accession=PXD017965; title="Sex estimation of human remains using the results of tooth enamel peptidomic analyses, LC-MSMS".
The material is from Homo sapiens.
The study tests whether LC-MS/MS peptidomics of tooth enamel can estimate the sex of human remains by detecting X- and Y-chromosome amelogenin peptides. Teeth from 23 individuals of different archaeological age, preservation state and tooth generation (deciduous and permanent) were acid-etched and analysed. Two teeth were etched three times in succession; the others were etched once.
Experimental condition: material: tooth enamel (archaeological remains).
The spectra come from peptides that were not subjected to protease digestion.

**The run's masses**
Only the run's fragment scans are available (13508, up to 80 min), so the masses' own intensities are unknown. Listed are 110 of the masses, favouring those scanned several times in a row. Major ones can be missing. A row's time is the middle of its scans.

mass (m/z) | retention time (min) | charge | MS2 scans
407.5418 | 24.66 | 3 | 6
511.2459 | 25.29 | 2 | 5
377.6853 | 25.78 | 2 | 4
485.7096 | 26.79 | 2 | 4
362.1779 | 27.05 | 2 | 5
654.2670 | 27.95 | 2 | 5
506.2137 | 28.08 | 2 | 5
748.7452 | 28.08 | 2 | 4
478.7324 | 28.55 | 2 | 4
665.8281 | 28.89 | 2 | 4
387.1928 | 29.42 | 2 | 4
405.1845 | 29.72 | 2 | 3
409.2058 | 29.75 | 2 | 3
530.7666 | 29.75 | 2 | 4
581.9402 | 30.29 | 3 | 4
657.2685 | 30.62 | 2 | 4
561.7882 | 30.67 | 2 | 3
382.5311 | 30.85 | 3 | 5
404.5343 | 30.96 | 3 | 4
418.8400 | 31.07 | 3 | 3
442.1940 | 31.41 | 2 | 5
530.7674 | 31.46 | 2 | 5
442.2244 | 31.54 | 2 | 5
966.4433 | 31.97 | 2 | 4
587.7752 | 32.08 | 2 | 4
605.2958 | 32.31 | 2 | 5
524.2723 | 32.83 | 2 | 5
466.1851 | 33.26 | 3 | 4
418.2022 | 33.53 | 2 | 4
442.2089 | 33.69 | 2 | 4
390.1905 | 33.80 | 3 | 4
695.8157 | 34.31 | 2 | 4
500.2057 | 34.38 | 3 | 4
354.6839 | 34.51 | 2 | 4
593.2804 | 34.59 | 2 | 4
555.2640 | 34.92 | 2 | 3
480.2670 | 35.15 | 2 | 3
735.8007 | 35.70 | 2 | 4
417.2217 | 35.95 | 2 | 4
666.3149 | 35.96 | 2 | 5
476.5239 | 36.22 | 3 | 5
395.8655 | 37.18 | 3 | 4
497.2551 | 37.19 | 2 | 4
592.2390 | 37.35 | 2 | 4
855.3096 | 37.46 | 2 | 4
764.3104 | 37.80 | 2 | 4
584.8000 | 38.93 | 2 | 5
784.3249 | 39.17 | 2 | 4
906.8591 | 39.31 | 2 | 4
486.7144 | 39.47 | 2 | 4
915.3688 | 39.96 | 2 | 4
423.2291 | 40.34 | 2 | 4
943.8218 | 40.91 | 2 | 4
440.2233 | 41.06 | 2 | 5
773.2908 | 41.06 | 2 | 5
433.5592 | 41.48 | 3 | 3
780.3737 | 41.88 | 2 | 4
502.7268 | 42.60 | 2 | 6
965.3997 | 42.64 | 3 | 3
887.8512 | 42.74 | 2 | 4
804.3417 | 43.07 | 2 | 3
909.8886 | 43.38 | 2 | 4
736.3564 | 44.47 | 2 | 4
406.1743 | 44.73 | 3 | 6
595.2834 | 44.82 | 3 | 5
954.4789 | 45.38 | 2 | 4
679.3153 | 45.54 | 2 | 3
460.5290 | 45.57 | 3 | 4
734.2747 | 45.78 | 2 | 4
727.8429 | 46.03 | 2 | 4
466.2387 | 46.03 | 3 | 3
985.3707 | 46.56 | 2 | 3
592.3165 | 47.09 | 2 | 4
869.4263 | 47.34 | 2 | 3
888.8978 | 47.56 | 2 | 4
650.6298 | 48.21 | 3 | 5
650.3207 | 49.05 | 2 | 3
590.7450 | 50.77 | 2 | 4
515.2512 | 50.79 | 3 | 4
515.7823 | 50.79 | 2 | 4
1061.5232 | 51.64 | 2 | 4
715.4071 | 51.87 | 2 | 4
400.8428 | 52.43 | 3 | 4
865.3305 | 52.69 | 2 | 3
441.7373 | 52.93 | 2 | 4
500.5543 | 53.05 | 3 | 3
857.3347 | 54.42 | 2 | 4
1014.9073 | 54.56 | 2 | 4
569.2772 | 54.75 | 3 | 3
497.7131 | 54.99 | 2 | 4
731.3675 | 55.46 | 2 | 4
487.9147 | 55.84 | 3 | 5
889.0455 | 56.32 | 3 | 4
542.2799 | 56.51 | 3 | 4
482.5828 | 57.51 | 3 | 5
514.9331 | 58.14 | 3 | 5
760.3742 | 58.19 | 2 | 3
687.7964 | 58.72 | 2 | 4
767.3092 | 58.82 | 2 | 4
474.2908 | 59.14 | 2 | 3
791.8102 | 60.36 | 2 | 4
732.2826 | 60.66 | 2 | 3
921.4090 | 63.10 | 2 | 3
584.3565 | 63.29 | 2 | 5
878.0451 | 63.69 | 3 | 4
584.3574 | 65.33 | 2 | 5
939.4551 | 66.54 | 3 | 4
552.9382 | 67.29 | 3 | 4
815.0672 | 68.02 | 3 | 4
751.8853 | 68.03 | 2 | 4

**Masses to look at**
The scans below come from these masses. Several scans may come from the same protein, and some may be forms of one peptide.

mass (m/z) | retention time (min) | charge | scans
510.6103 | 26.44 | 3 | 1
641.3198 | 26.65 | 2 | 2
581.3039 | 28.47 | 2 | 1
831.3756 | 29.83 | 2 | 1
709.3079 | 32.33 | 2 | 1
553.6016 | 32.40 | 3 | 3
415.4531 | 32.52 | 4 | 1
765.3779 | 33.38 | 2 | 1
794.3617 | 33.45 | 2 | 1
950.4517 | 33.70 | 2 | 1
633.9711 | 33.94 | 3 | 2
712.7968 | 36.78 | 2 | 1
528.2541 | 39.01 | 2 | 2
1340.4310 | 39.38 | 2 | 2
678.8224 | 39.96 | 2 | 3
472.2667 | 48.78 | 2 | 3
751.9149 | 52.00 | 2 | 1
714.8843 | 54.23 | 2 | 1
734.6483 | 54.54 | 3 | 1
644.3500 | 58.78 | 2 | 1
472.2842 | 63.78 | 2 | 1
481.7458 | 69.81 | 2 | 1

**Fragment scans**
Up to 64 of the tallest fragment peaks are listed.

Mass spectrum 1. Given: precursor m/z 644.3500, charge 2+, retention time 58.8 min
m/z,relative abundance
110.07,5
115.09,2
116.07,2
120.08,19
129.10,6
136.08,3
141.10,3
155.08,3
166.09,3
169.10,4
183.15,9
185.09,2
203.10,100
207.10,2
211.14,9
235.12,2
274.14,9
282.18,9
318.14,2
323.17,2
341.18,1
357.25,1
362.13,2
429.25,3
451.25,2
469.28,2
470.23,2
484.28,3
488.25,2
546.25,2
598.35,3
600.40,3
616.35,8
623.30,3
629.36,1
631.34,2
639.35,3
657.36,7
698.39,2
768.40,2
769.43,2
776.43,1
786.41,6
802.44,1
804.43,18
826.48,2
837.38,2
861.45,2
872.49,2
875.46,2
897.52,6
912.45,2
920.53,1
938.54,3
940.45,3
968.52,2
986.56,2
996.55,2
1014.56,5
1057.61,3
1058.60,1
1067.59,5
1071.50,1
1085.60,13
Likeliest peptide: STKGPSVFPLAPS
Match confidence: 0.90
Other possibilities: none in contention
Source protein: Immunoglobulin gamma-1 heavy chain (P0DOX5) (or a close relative)
Peaks accounted for: {"120.08": "Imm-F", "141.10": "internal AP-CO", "155.08": "internal GP", "169.10": "internal AP", "183.15": "internal PL-CO", "185.09": "y(2)-H2O", "203.10": "y(2)", "211.14": "internal PL", "274.14": "y(3)", "282.18": "internal PLA", "341.18": "internal GPSV", "429.25": "internal FPLA", "484.28": "y(5)", "629.36": "a(7)", "631.34": "y(6)", "639.35": "b(7)-H2O", "657.36": "b(7)", "776.43": "a(8)", "786.41": "b(8)-H2O", "804.43": "b(8)", "986.56": "a(10)", "996.55": "b(10)-H2O", "1014.56": "b(10)", "1057.61": "a(11)", "1067.59": "b(11)-H2O", "1085.60": "b(11)"}

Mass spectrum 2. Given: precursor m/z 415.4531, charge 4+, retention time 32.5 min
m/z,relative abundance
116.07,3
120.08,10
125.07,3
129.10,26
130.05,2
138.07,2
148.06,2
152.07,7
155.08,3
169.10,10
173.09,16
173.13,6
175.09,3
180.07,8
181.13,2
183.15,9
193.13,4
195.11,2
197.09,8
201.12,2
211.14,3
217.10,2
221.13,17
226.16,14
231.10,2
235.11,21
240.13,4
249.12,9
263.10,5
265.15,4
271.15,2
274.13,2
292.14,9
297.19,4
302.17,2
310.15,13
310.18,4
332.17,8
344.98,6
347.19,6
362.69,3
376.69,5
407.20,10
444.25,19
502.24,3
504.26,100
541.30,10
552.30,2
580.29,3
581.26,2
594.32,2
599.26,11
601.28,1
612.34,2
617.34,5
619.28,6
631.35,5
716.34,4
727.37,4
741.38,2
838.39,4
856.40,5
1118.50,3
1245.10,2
Likeliest peptide: DFEKPKEEDPPKAE
Match confidence: 0.90
Other possibilities: none in contention
Source protein: Enamelin (ENAM, Q9NRM1)
Peaks accounted for: {"120.08": "Imm-F", "130.05": "y(1)-H2O", "148.06": "y(1)", "235.11": "a(2)", "263.10": "b(2)", "271.15": "y(5)++", "297.19": "internal PKA", "347.19": "y(3)", "444.25": "y(4)", "502.24": "b(8)++", "541.30": "y(5)", "599.26": "internal PKEED", "1118.50": "b(9)"}

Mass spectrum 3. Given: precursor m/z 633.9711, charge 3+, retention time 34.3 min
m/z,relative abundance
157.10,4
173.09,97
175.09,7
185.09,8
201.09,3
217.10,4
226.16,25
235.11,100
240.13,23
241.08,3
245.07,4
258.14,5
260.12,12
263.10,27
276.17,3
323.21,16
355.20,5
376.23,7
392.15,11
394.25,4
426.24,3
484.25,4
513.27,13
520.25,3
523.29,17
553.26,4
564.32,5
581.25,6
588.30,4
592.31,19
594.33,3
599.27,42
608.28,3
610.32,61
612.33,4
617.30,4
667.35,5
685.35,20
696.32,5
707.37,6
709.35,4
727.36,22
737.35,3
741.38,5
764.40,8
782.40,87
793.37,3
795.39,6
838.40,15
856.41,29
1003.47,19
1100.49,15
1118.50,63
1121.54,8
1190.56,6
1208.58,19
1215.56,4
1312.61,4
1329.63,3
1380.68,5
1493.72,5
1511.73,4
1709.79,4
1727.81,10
Compared with scan 2, this peptide measures about 241.11 Da heavier. The peaks in common include scan 2's b(2) and b(9). Shifted by that mass: that scan's y(3) to 588.30 (y(6) here), y(4) to 685.35 (y(7) here), y(5) to 782.40 (y(8) here).
Likeliest peptide: DFEKPKEEDPPKAESPG
Match confidence: 0.99
Other possibilities: none in contention
Source protein: Enamelin (ENAM, Q9NRM1)
Peaks accounted for: {"157.10": "internal SP-CO", "173.09": "y(2)", "185.09": "internal SP", "201.09": "internal AE", "226.16": "internal KP", "235.11": "a(2)", "240.13": "internal EK-H2O", "258.14": "internal EK", "260.12": "y(3)", "263.10": "b(2)", "323.21": "internal PPK", "355.20": "internal EKP", "392.15": "b(3)", "394.25": "internal PPKA", "513.27": "internal PKAES", "523.29": "internal PPKAE", "588.30": "y(6)", "599.27": "internal PKEED", "608.28": "b(10)++", "610.32": "internal PPKAES", "617.30": "b(5)", "667.35": "y(7)-H2O", "685.35": "y(7)", "696.32": "internal PKEEDP", "764.40": "y(8)-H2O", "782.40": "y(8)", "1003.47": "b(8)", "1100.49": "b(9)-H2O", "1118.50": "b(9)", "1215.56": "b(10)", "1312.61": "b(11)", "1380.68": "y(13)", "1493.72": "b(13)-H2O", "1511.73": "b(13)", "1709.79": "b(15)-H2O", "1727.81": "b(15)"}

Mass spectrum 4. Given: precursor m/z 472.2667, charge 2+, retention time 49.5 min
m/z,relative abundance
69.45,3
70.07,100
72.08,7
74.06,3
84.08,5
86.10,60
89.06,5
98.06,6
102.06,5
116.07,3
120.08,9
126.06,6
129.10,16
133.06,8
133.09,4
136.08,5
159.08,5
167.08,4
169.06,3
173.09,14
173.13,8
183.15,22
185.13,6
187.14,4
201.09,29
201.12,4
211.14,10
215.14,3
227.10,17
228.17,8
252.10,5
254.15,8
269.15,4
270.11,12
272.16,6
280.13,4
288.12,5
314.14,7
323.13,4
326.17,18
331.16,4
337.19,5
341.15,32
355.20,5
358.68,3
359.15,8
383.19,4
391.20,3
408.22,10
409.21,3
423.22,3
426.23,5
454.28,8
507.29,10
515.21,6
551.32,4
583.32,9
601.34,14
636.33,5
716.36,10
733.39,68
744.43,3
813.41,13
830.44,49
Likeliest peptide: LPGSVFDPI-[Amidated]
Match confidence: 0.90
Other possibilities: IPPEVKFN (prob. 0.05)
Different peptides fit this precursor.
Source protein: Bromodomain-containing protein 4 (BRD4, O60885)
Peaks accounted for under the best match: {"70.07": "Imm-P", "72.08": "Imm-V", "86.10": "Imm-L/I", "120.08": "Imm-F", "183.15": "a(2)", "211.14": "b(2)", "228.17": "y(2)", "337.19": "b(4)-H2O", "355.20": "b(4)", "391.20": "internal GSVF", "583.32": "b(6)-H2O", "601.34": "b(6)", "716.36": "b(7)", "733.39": "y(7)", "813.41": "b(8)", "830.44": "y(8)"}

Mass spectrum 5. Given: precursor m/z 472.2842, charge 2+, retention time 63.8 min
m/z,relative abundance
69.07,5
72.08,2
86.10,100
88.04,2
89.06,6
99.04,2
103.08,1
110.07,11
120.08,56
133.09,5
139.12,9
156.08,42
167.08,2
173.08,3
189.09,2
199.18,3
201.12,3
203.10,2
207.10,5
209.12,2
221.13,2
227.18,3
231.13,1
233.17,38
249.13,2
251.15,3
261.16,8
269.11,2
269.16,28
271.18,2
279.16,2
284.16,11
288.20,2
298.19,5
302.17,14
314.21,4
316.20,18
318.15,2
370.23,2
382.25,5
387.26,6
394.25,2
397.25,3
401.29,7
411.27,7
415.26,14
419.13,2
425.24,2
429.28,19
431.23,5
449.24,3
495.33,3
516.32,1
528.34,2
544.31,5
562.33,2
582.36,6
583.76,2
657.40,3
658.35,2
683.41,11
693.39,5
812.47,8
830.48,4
Likeliest peptide: IFTSLIIH
Match confidence: 0.99
Other possibilities: none in contention
Source protein: Amelotin (AMTN, Q6UX39)
Peaks accounted for: {"86.10": "Imm-L/I", "110.07": "Imm-H", "120.08": "Imm-F", "156.08": "y(1)", "189.09": "internal TS", "199.18": "internal LI-CO", "201.12": "internal SL", "221.13": "internal FT-CO", "227.18": "internal LI", "233.17": "a(2)", "249.13": "internal FT", "251.15": "y(2)-H2O", "261.16": "b(2)", "269.16": "y(2)", "284.16": "internal TSL-H2O", "302.17": "internal TSL", "314.21": "internal SLI", "382.25": "y(3)", "415.26": "internal TSLI", "431.23": "b(4)-H2O", "449.24": "b(4)", "495.33": "y(4)", "544.31": "b(5)-H2O", "562.33": "b(5)", "582.36": "y(5)", "657.40": "b(6)-H2O", "683.41": "y(6)", "812.47": "y(7)-H2O", "830.48": "y(7)"}

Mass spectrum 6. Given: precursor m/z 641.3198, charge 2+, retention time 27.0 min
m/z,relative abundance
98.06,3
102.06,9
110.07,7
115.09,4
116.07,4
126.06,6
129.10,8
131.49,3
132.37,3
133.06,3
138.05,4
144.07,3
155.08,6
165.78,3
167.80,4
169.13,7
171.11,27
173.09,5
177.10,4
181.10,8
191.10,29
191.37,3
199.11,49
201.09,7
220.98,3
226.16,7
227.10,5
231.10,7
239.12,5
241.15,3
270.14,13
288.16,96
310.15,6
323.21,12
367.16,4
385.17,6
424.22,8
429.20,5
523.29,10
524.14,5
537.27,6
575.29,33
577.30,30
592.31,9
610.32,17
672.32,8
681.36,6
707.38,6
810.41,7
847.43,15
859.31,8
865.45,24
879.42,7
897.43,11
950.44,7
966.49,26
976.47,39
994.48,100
Likeliest peptide: PPKAESPGTEPTA
Match confidence: 0.99
Other possibilities: none in contention
Source protein: Enamelin (ENAM, Q9NRM1)
Peaks accounted for: {"102.06": "Imm-E", "155.08": "internal PG", "171.11": "internal PT-CO", "173.09": "y(2)-H2O", "177.10": "b(2)-H2O", "181.10": "internal PT-H2O", "191.10": "y(2)", "199.11": "internal PT", "201.09": "internal AE", "226.16": "internal PK", "227.10": "internal EP", "231.10": "internal TE", "270.14": "y(3)-H2O", "288.16": "y(3)", "323.21": "b(3)", "385.17": "internal AESP", "424.22": "b(9)-H2O++", "429.20": "internal TEPT", "523.29": "b(5)", "537.27": "b(11)-H2O++", "592.31": "b(6)-H2O", "610.32": "b(6)", "672.32": "y(7)", "847.43": "b(9)-H2O", "865.45": "b(9)", "966.49": "a(10)", "976.47": "b(10)-H2O", "994.48": "b(10)"}

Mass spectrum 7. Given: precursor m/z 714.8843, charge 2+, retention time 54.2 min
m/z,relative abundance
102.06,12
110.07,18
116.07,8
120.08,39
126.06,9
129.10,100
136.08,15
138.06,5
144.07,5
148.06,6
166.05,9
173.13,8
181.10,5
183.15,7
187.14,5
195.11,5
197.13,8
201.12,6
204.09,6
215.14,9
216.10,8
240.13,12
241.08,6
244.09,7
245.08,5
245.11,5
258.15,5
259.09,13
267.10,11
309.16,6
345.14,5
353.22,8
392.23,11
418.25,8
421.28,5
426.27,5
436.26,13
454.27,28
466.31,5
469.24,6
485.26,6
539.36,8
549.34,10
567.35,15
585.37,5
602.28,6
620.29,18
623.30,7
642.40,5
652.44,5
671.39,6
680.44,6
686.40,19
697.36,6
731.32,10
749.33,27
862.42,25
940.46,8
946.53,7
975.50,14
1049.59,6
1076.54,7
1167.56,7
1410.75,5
Likeliest peptide: [Gln->pyro-Glu]-QIKTLIEKTNEE
Match confidence: 0.99
Other possibilities: none in contention
Source protein: Clusterin (CLU, P10909)
Peaks accounted for: {"102.06": "Imm-E", "148.06": "y(1)", "197.13": "a(2)", "259.09": "y(2)-H2O", "345.14": "internal TNE", "353.22": "b(3)", "426.27": "a(4)", "436.26": "b(4)-H2O", "454.27": "b(4)", "539.36": "a(5)", "549.34": "b(5)-H2O", "567.35": "b(5)", "602.28": "y(5)-H2O", "620.29": "y(5)", "652.44": "a(6)", "680.44": "b(6)", "731.32": "y(6)-H2O", "749.33": "y(6)", "862.42": "y(7)", "975.50": "y(8)", "1076.54": "y(9)"}

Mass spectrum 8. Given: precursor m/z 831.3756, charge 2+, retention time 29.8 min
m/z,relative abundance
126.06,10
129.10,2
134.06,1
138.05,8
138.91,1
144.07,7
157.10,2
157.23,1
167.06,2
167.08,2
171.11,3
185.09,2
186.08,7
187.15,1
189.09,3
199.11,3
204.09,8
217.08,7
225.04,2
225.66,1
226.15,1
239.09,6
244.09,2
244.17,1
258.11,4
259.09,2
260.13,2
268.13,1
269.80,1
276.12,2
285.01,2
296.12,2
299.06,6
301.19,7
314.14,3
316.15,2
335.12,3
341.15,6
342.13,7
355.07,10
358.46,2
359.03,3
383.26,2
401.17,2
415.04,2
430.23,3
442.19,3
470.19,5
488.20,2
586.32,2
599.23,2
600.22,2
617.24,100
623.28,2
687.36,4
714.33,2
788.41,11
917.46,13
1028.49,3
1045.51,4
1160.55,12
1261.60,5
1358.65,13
Likeliest peptide: SESPTDQETTGVEGPK
Match confidence: 0.99
Other possibilities: none in contention
Source protein: Collagen alpha-1(I) chain (COL1A1, P02452)
Peaks accounted for: {"129.10": "y(1)-H2O", "157.10": "internal GV", "167.08": "internal SP-H2O", "171.11": "internal PT-CO", "185.09": "internal SP", "189.09": "a(2)", "199.11": "internal PT", "217.08": "b(2)", "226.15": "y(2)-H2O", "244.09": "internal DQ", "244.17": "y(2)", "258.11": "internal QE", "260.13": "internal TTG", "276.12": "a(3)", "296.12": "internal ESP-H2O", "301.19": "y(3)", "314.14": "internal ESP", "401.17": "b(4)", "430.23": "y(4)", "442.19": "internal PTDQ", "586.32": "y(6)", "599.23": "b(6)-H2O", "617.24": "b(6)", "687.36": "y(7)", "714.33": "y(14)-H2O++", "788.41": "y(8)", "917.46": "y(9)", "1028.49": "y(10)-NH3", "1045.51": "y(10)", "1160.55": "y(11)", "1261.60": "y(12)", "1358.65": "y(13)"}

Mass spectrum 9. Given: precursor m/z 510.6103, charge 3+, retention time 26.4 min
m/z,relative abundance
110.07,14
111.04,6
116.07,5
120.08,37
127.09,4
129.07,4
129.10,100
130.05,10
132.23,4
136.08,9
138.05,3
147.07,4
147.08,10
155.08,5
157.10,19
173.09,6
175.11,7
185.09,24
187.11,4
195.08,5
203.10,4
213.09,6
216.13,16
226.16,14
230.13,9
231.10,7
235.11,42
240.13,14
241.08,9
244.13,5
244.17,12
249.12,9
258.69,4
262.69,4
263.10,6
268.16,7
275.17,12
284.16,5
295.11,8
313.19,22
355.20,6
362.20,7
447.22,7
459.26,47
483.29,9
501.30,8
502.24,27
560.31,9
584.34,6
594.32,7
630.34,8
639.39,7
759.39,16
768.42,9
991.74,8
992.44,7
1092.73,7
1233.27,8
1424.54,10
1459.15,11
Likeliest peptide: SPVKAGVETTTPSKQ
Match confidence: 0.99
Other possibilities: none in contention
Source protein: Immunoglobulin lambda constant 2 (IGLC2, P0DOY2) (or a close relative)
Peaks accounted for: {"129.07": "y(1)-H2O", "130.05": "y(1)-NH3", "147.08": "y(1)", "157.10": "a(2)", "173.09": "y(3)-NH3++", "185.09": "b(2)", "230.13": "y(4)++", "275.17": "y(2)", "284.16": "b(3)", "313.19": "internal PSK", "362.20": "y(3)", "459.26": "y(4)", "483.29": "b(5)", "560.31": "y(5)", "639.39": "b(7)", "768.42": "b(8)"}

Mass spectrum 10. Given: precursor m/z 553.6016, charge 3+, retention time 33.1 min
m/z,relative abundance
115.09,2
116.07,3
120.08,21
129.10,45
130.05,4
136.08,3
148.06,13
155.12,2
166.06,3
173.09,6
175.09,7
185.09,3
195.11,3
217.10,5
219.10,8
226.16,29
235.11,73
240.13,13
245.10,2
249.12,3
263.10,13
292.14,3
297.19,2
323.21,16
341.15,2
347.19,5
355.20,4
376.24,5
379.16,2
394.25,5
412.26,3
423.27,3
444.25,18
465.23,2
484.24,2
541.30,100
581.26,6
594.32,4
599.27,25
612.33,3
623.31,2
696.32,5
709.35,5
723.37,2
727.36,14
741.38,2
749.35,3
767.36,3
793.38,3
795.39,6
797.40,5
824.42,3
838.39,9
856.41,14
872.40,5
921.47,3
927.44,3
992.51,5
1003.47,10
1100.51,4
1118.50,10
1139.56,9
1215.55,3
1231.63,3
Same neutral mass as scan 2, at another charge. Recurring here: scan 2's b(2), b(9), y(1), y(3), y(4) and y(5).
Likeliest peptide: DFEKPKEEDPPKAE
Match confidence: 0.99
Other possibilities: none in contention
Source protein: Enamelin (ENAM, Q9NRM1)
Peaks accounted for: {"120.08": "Imm-F", "130.05": "y(1)-H2O", "148.06": "y(1)", "195.11": "internal PP", "219.10": "y(2)", "226.16": "internal KP", "235.11": "a(2)", "263.10": "b(2)", "297.19": "internal PKA", "323.21": "internal PPK", "347.19": "y(3)", "355.20": "internal EKP", "394.25": "internal PPKA", "444.25": "y(4)", "484.24": "internal PKEE", "541.30": "y(5)", "599.27": "internal PKEED", "696.32": "internal PKEEDP", "767.36": "y(7)-H2O", "1003.47": "b(8)", "1118.50": "b(9)", "1139.56": "y(10)", "1215.55": "b(10)"}

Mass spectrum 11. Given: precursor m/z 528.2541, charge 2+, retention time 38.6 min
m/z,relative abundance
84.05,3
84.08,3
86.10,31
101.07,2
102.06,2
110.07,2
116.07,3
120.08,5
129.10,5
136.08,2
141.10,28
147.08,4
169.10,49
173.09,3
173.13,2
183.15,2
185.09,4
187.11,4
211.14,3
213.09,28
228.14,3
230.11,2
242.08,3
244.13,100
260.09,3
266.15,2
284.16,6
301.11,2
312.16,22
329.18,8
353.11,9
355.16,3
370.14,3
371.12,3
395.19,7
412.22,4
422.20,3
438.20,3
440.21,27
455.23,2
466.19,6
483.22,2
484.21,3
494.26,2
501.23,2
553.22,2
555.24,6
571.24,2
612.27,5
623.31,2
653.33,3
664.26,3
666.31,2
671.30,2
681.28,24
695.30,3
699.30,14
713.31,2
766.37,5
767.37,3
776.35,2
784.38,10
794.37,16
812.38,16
Likeliest peptide: PDVQDGSLPAG
Match confidence: 0.98
Other possibilities: none in contention
Source protein: Amelotin (AMTN, Q6UX39)
Peaks accounted for: {"84.05": "Imm-Q-NH3", "86.10": "Imm-L/I", "101.07": "Imm-Q", "141.10": "internal PA-CO", "147.08": "y(2)", "169.10": "internal PA", "183.15": "internal LP-CO", "185.09": "a(2)", "211.14": "internal LP", "213.09": "b(2)", "228.14": "internal VQ", "242.08": "internal DGS-H2O", "244.13": "y(3)", "260.09": "internal DGS", "284.16": "a(3)", "301.11": "internal QDG", "312.16": "b(3)", "412.22": "a(4)", "422.20": "b(4)-H2O", "440.21": "b(4)", "555.24": "b(5)", "612.27": "b(6)", "671.30": "a(7)", "681.28": "b(7)-H2O", "699.30": "b(7)", "784.38": "a(8)", "794.37": "b(8)-H2O", "812.38": "b(8)"}

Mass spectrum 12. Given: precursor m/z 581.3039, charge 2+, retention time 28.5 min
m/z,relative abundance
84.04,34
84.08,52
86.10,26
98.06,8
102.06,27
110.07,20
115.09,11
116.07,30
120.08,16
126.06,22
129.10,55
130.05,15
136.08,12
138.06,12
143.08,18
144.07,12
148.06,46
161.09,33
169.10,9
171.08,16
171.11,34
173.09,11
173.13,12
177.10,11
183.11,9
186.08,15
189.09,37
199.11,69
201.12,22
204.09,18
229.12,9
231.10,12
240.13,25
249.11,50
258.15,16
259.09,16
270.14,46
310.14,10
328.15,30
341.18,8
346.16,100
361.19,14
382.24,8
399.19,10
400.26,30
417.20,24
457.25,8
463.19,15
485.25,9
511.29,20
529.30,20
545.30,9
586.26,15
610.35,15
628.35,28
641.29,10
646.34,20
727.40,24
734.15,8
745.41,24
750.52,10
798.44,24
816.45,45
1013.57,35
Likeliest peptide: STVEKTVAPTE
Match confidence: 0.99
Other possibilities: none in contention
Source protein: Immunoglobulin lambda constant 2 (IGLC2, P0DOY2) (or a close relative)
Peaks accounted for: {"84.04": "Imm-E-H2O", "84.08": "Imm-K-NH3", "102.06": "Imm-E", "130.05": "y(1)-H2O", "148.06": "y(1)", "161.09": "a(2)", "171.08": "b(2)-H2O", "189.09": "b(2)", "231.10": "y(2)-H2O", "249.11": "y(2)", "270.14": "b(3)-H2O", "328.15": "y(3)-H2O", "346.16": "y(3)", "399.19": "b(4)-H2O", "400.26": "internal KTVA", "417.20": "b(4)", "457.25": "b(9)++", "545.30": "b(5)", "646.34": "b(6)", "727.40": "b(7)-H2O", "745.41": "b(7)", "798.44": "b(8)-H2O", "816.45": "b(8)"}

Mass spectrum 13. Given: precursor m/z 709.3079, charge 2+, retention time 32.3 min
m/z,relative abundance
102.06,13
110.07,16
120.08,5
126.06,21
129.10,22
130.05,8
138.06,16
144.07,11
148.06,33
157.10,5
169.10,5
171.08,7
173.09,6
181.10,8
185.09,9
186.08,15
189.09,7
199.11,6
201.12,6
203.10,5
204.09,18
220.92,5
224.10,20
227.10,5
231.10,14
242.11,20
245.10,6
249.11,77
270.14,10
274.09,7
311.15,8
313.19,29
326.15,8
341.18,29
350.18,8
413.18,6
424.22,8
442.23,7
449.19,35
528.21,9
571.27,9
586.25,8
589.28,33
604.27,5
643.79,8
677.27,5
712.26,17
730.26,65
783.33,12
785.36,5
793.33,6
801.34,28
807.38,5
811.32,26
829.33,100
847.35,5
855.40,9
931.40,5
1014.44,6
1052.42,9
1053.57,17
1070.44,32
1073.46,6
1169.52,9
Likeliest peptide: SHTSDSDVPSGVTE
Match confidence: 0.98
Other possibilities: none in contention
Source protein: Clusterin (CLU, P10909)
Peaks accounted for: {"102.06": "Imm-E", "110.07": "Imm-H", "129.10": "internal GV-CO", "130.05": "y(1)-H2O", "148.06": "y(1)", "157.10": "internal GV", "171.08": "internal TS-H2O", "185.09": "internal PS", "189.09": "internal TS", "201.12": "internal VT", "224.10": "internal PSG-H2O", "231.10": "y(2)-H2O", "242.11": "internal PSG", "249.11": "y(2)", "326.15": "b(3)", "341.18": "internal VPSG", "413.18": "b(4)", "442.23": "internal PSGVT", "528.21": "b(5)", "571.27": "y(6)-H2O", "589.28": "y(6)", "712.26": "b(7)-H2O", "730.26": "b(7)", "785.36": "y(8)-H2O", "801.34": "a(8)", "811.32": "b(8)-H2O", "829.33": "b(8)", "1052.42": "b(11)-H2O", "1070.44": "b(11)", "1169.52": "b(12)"}

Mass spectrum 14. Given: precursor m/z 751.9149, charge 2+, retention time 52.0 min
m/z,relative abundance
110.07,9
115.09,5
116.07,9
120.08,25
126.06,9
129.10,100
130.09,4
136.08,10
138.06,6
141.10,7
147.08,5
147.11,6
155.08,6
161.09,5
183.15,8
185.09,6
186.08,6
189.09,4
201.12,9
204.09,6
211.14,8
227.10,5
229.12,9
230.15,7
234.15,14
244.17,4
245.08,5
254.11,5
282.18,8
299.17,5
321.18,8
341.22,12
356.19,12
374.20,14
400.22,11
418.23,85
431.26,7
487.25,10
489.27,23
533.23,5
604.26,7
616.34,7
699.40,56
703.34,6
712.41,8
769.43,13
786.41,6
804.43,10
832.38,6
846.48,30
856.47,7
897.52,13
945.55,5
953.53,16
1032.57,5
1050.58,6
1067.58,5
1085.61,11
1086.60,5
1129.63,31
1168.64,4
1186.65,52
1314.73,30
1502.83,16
Compared with scan 1, this peptide measures about 215.13 Da heavier. The peaks in common include that scan's b(8) and b(11). Moved by the same mass: that scan's y(2) to 418.23 (y(4) here), y(3) to 489.27 (y(5) here), y(5) to 699.40 (y(7) here), y(6) to 846.48 (y(8) here).
Likeliest peptide: STKGPSVFPLAPSSK
Match confidence: 0.99
Other possibilities: none in contention
Source protein: Immunoglobulin gamma-1 heavy chain (P0DOX5) (or a close relative)
Peaks accounted for: {"120.08": "Imm-F", "129.10": "y(1)-H2O", "130.09": "y(1)-NH3", "147.11": "y(1)", "155.08": "internal GP", "161.09": "a(2)", "183.15": "internal PL-CO", "185.09": "internal PS", "189.09": "b(2)", "211.14": "internal PL", "230.15": "internal TK", "234.15": "y(2)", "282.18": "internal PLA", "299.17": "b(3)-H2O", "321.18": "y(3)", "356.19": "b(4)-H2O", "374.20": "b(4)", "400.22": "y(4)-H2O", "418.23": "y(4)", "489.27": "y(5)", "699.40": "y(7)", "786.41": "b(8)-H2O", "804.43": "b(8)", "846.48": "y(8)", "945.55": "y(9)", "1032.57": "y(10)", "1067.58": "b(11)-H2O", "1085.61": "b(11)", "1129.63": "y(11)", "1168.64": "y(12)-H2O", "1186.65": "y(12)", "1314.73": "y(13)", "1502.83": "parent"}

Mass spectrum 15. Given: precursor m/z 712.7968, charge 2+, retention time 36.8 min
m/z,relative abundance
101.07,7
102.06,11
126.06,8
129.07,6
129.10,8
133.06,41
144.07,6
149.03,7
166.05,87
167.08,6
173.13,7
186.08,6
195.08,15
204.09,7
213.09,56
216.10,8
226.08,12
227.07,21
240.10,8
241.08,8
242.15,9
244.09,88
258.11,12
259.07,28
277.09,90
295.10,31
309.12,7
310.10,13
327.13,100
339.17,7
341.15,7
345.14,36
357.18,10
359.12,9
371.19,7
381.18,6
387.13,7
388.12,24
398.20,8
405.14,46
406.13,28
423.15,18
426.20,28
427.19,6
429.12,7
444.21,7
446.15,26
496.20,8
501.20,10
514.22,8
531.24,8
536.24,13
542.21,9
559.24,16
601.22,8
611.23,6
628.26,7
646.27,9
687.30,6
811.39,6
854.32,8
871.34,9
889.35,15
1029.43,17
Likeliest peptide: DQTVSDNELQEM[Oxidation]
Match confidence: 0.99
Other possibilities: none in contention
Source protein: Clusterin (CLU, P10909)
Peaks accounted for: {"101.07": "Imm-Q", "102.06": "Imm-E", "166.05": "y(1)", "216.10": "a(2)", "226.08": "b(2)-H2O", "227.07": "b(2)-NH3", "240.10": "internal QE-H2O", "242.15": "internal LQ", "244.09": "b(2)", "258.11": "internal QE", "277.09": "y(2)-H2O", "295.10": "y(2)", "327.13": "b(3)-H2O", "339.17": "internal NEL-H2O", "345.14": "b(3)", "357.18": "internal NEL", "359.12": "internal DNE", "371.19": "internal ELQ", "405.14": "y(3)-H2O", "406.13": "y(3)-NH3", "423.15": "y(3)", "426.20": "b(4)-H2O", "444.21": "b(4)", "446.15": "internal SDNE", "514.22": "b(5)-NH3", "531.24": "b(5)", "536.24": "y(4)", "628.26": "b(6)-H2O", "646.27": "b(6)", "871.34": "b(8)-H2O", "889.35": "b(8)"}

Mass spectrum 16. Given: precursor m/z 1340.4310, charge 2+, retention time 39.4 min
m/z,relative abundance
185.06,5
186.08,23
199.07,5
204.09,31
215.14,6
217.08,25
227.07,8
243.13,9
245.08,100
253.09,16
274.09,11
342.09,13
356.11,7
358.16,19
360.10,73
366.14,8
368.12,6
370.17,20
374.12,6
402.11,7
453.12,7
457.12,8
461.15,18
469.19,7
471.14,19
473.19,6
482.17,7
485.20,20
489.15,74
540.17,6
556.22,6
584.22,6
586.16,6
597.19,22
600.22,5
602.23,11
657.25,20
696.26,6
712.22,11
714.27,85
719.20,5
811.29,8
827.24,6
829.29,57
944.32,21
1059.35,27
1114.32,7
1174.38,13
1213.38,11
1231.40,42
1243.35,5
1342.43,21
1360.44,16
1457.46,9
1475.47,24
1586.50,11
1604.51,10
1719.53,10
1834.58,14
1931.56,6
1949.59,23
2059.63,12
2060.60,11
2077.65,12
Likeliest peptide: DEDEIEDDDEDEGDDDDGGDDHDV
Match confidence: 0.99
Other possibilities: none in contention
Source protein: Testican-3 (SPOCK3, Q9BQ16)
Peaks accounted for: {"215.14": "internal EI-CO", "217.08": "a(2)", "227.07": "b(2)-H2O", "243.13": "internal EI", "245.08": "b(2)", "253.09": "internal DH", "342.09": "b(3)-H2O", "356.11": "internal EDE-H2O", "358.16": "internal DEI", "360.10": "b(3)", "368.12": "internal DDH", "370.17": "y(3)", "374.12": "internal EDE", "461.15": "a(4)", "471.14": "b(4)-H2O", "473.19": "internal IEDD", "485.20": "y(4)", "489.15": "b(4)", "584.22": "b(5)-H2O", "600.22": "y(5)", "602.23": "b(5)", "657.25": "y(6)", "696.26": "y(7)-H2O", "714.27": "y(7)", "811.29": "y(8)-H2O", "829.29": "y(8)", "944.32": "y(9)", "1059.35": "y(10)", "1174.38": "y(11)", "1213.38": "y(12)-H2O", "1231.40": "y(12)", "1342.43": "y(13)-H2O", "1360.44": "y(13)", "1457.46": "y(14)-H2O", "1475.47": "y(14)", "1586.50": "y(15)-H2O", "1604.51": "y(15)", "1719.53": "y(16)", "1834.58": "y(17)", "1949.59": "y(18)"}

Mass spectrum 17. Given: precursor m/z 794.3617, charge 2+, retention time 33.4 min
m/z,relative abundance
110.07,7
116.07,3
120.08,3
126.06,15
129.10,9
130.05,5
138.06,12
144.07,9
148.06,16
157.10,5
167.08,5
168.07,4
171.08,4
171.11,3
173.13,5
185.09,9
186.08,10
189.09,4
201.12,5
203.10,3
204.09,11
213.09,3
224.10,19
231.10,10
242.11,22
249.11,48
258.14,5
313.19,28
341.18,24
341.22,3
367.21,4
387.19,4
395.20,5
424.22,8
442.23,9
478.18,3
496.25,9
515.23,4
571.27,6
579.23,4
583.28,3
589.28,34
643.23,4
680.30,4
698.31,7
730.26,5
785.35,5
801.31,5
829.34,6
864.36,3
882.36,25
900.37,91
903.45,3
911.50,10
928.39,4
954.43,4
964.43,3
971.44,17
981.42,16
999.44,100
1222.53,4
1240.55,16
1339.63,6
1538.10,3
Against scan 13, the neutral mass is about 170.11 Da heavier. The peaks in common include scan 13's y(1), y(2) and y(6). Shifted by that mass: scan 13's b(3) to 496.25 (b(5) here), b(4) to 583.28 (b(6) here), b(5) to 698.31 (b(7) here), b(7) to 900.37 (b(9) here), b(8) to 999.44 (b(10) here).
Likeliest peptide: VASHTSDSDVPSGVTE
Match confidence: 0.99
Other possibilities: none in contention
Source protein: Clusterin (CLU, P10909)
Peaks accounted for: {"110.07": "Imm-H", "129.10": "internal GV-CO", "130.05": "y(1)-H2O", "148.06": "y(1)", "157.10": "internal GV", "167.08": "internal PS-H2O", "171.08": "internal TS-H2O", "171.11": "b(2)", "173.13": "internal VT-CO", "185.09": "internal PS", "189.09": "internal TS", "201.12": "internal VT", "224.10": "internal PSG-H2O", "231.10": "y(2)-H2O", "242.11": "internal PSG", "249.11": "y(2)", "258.14": "b(3)", "341.18": "internal VPSG", "367.21": "a(4)", "387.19": "y(4)-H2O", "395.20": "b(4)", "442.23": "internal PSGVT", "496.25": "b(5)", "571.27": "y(6)-H2O", "583.28": "b(6)", "589.28": "y(6)", "680.30": "b(7)-H2O", "698.31": "b(7)", "785.35": "b(8)", "882.36": "b(9)-H2O", "900.37": "b(9)", "971.44": "a(10)", "999.44": "b(10)", "1222.53": "b(13)-H2O", "1240.55": "b(13)"}

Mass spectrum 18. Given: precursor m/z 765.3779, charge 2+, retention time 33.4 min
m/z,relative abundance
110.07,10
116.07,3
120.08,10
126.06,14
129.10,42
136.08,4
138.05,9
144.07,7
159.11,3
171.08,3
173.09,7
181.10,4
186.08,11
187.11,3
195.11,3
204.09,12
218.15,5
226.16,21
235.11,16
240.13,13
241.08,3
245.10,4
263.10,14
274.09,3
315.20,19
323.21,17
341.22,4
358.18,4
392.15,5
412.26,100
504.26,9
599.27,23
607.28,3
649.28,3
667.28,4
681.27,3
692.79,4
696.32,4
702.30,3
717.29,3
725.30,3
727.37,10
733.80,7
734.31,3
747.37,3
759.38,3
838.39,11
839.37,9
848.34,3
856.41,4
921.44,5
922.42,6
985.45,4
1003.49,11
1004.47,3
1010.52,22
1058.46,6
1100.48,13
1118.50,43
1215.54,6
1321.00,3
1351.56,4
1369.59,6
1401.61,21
Compared with scan 10, the neutral mass is about 129.04 Da lighter. Recurring here: scan 10's b(2) and b(9). Moved by the same mass: scan 10's y(3) to 218.15 (y(2) here), y(4) to 315.20 (y(3) here), y(5) to 412.26 (y(4) here), y(10) to 1010.52 (y(9) here).
Likeliest peptide: DFEKPKEEDPPKA
Match confidence: 0.99
Other possibilities: none in contention
Source protein: Enamelin (ENAM, Q9NRM1)
Peaks accounted for: {"120.08": "Imm-F", "195.11": "internal PP", "218.15": "y(2)", "226.16": "internal KP", "235.11": "a(2)", "245.10": "b(2)-H2O", "263.10": "b(2)", "315.20": "y(3)", "323.21": "internal PPK", "392.15": "b(3)", "412.26": "y(4)", "599.27": "internal PKEED", "696.32": "internal PKEEDP", "1010.52": "y(9)", "1118.50": "b(9)"}

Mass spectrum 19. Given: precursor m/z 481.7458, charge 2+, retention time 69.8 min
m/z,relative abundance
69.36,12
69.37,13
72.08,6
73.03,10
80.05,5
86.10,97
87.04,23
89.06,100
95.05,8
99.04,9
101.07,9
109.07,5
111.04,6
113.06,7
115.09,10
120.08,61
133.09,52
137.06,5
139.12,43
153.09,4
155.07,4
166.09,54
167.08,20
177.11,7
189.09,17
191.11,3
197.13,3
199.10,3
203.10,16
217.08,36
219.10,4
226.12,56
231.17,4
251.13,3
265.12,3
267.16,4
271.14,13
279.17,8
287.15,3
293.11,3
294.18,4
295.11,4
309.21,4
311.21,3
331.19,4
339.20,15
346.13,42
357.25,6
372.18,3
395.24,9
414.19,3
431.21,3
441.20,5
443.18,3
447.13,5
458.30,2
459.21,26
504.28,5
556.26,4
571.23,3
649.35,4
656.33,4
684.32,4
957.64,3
Likeliest peptide: SEELPQIF
Match confidence: 0.99
Other possibilities: none in contention
Source protein: Amelotin (AMTN, Q6UX39)
Peaks accounted for: {"86.10": "Imm-L/I", "101.07": "Imm-Q", "120.08": "Imm-F", "166.09": "y(1)", "189.09": "a(2)", "217.08": "b(2)", "279.17": "y(2)", "339.20": "internal LPQ", "346.13": "b(3)", "372.18": "internal EEL", "431.21": "a(4)", "441.20": "b(4)-H2O", "459.21": "b(4)", "504.28": "y(4)", "556.26": "b(5)", "656.33": "a(6)", "684.32": "b(6)"}

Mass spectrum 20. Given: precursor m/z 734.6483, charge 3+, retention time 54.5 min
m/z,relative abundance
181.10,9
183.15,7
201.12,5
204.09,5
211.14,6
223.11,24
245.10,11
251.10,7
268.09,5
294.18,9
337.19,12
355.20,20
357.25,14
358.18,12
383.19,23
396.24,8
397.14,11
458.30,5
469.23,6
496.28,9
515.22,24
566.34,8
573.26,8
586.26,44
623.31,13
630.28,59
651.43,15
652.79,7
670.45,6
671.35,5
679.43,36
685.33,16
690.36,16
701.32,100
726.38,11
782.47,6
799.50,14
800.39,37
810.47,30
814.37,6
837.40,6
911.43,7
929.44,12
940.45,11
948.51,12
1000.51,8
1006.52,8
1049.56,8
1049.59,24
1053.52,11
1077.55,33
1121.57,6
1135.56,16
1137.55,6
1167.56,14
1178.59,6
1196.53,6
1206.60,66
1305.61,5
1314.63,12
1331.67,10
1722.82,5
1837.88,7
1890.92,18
Likeliest peptide: not identified

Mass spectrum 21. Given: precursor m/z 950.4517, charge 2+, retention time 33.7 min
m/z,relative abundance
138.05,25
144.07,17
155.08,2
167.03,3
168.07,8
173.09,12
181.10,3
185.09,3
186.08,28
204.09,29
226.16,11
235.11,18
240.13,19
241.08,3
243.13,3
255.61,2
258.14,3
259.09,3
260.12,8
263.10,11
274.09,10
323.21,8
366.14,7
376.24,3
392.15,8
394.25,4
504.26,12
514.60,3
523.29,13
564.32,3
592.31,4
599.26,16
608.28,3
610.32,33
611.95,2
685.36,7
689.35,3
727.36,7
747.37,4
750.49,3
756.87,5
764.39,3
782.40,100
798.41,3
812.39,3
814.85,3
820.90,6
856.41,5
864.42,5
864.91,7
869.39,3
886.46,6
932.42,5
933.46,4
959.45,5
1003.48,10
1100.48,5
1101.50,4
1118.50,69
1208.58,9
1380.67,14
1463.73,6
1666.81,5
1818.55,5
The same neutral mass as scan 3, in a different charge state. Recurring here: that scan's b(8), b(9), b(10)++, y(2), y(3), y(7), y(8) and y(13).
Likeliest peptide: DFEKPKEEDPPKAESPG
Match confidence: 0.99
Other possibilities: none in contention
Source protein: Enamelin (ENAM, Q9NRM1)
Peaks accounted for: {"155.08": "y(2)-H2O", "173.09": "y(2)", "185.09": "internal SP", "226.16": "internal KP", "235.11": "a(2)", "240.13": "internal EK-H2O", "241.08": "internal EE-H2O", "258.14": "internal EK", "259.09": "internal EE", "260.12": "y(3)", "263.10": "b(2)", "323.21": "internal PPK", "392.15": "b(3)", "394.25": "internal PPKA", "523.29": "internal PPKAE", "599.26": "b(10)-H2O++", "608.28": "b(10)++", "610.32": "internal PPKAES", "685.36": "y(7)", "747.37": "b(13)-H2O++", "764.39": "y(8)-H2O", "782.40": "y(8)", "812.39": "b(14)-NH3++", "820.90": "b(14)++", "856.41": "b(7)-H2O", "864.42": "b(15)++", "1003.48": "b(8)", "1100.48": "b(9)-H2O", "1118.50": "b(9)", "1380.67": "y(13)"}

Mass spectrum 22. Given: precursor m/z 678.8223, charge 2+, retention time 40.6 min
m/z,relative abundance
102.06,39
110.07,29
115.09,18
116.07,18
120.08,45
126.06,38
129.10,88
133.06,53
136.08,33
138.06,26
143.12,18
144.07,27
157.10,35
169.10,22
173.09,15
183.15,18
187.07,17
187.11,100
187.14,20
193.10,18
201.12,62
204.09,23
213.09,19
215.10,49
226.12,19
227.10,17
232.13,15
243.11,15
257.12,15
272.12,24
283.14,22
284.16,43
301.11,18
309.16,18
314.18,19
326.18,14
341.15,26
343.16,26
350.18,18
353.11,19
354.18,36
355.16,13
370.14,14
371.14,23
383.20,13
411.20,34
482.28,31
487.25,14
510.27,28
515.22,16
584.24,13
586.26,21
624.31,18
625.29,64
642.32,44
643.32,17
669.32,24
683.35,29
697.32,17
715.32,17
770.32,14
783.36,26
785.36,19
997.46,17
Likeliest peptide: DVQDGSLPAGGAGVN
Match confidence: 0.99
Other possibilities: none in contention
Source protein: Amelotin (AMTN, Q6UX39)
Peaks accounted for: {"133.06": "y(1)", "187.11": "a(2)", "215.10": "b(2)", "226.12": "internal PAG", "232.13": "y(2)", "243.11": "internal GGAG", "257.12": "internal AGGA", "272.12": "y(3)-NH3", "283.14": "internal PAGG", "301.11": "internal QDG", "343.16": "b(3)", "354.18": "internal PAGGA", "411.20": "internal PAGGAG", "584.24": "b(6)-H2O", "625.29": "y(8)-NH3", "642.32": "y(8)", "697.32": "b(7)-H2O", "715.32": "b(7)", "997.46": "b(11)"}

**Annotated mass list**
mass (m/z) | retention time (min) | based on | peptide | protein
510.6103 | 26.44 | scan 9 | SPVKAGVETTTPSKQ | IGLC2 (or a close relative)
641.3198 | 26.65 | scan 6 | PPKAESPGTEPTA | ENAM
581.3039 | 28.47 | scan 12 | STVEKTVAPTE | IGLC2 (or a close relative)
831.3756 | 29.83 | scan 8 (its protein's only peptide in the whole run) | SESPTDQETTGVEGPK | COL1A1 (rests on one peptide)
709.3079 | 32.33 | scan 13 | SHTSDSDVPSGVTE | CLU
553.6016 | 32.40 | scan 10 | DFEKPKEEDPPKAE | ENAM
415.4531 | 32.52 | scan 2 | DFEKPKEEDPPKAE | ENAM
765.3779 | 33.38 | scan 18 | DFEKPKEEDPPKA | ENAM
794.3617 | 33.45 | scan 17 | VASHTSDSDVPSGVTE | CLU
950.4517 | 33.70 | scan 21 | DFEKPKEEDPPKAESPG | ENAM
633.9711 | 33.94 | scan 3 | DFEKPKEEDPPKAESPG | ENAM
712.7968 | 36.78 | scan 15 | DQTVSDNELQEM[Oxidation] | CLU
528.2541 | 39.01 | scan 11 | PDVQDGSLPAG | AMTN
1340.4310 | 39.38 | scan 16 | DEDEIEDDDEDEGDDDDGGDDHDV | SPOCK3
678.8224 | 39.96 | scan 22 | DVQDGSLPAGGAGVN | AMTN
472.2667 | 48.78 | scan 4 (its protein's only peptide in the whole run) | LPGSVFDPI-[Amidated] | BRD4 (rests on one peptide)
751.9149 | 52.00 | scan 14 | STKGPSVFPLAPSSK | Immunoglobulin gamma-1 heavy chain (P0DOX5) (or a close relative)
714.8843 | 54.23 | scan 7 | [Gln->pyro-Glu]-QIKTLIEKTNEE | CLU
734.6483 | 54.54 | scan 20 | not assigned | -
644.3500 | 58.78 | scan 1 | STKGPSVFPLAPS | Immunoglobulin gamma-1 heavy chain (P0DOX5) (or a close relative)
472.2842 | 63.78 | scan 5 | IFTSLIIH | AMTN
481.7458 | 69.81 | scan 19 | SEELPQIF | AMTN

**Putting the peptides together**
- Scans 1 and 14: 2 peptides of Immunoglobulin gamma-1 heavy chain (P0DOX5). These scans cover residues 121-135 of its 449 residues. Each could also come from a close relative.
- Scans 2, 3, 6, 10, 18 and 21: 4 peptides of Enamelin (ENAM, Q9NRM1). These scans cover residues 223-244 of its 1142 residues.
- Scans 5, 11, 19 and 22: 4 peptides of Amelotin (AMTN, Q6UX39). These scans cover residues 116-129 and 146-161 of its 209 residues.
- Scans 7, 13, 15 and 17: 4 peptides of Clusterin (CLU, P10909). These scans cover residues 23-34, 55-66 and 389-404 of its 449 residues.
- Scans 9 and 12: 2 peptides of Immunoglobulin lambda constant 2 (IGLC2, P0DOY2). These scans cover residues 47-61 and 94-104 of its 106 residues. Each could also come from a close relative.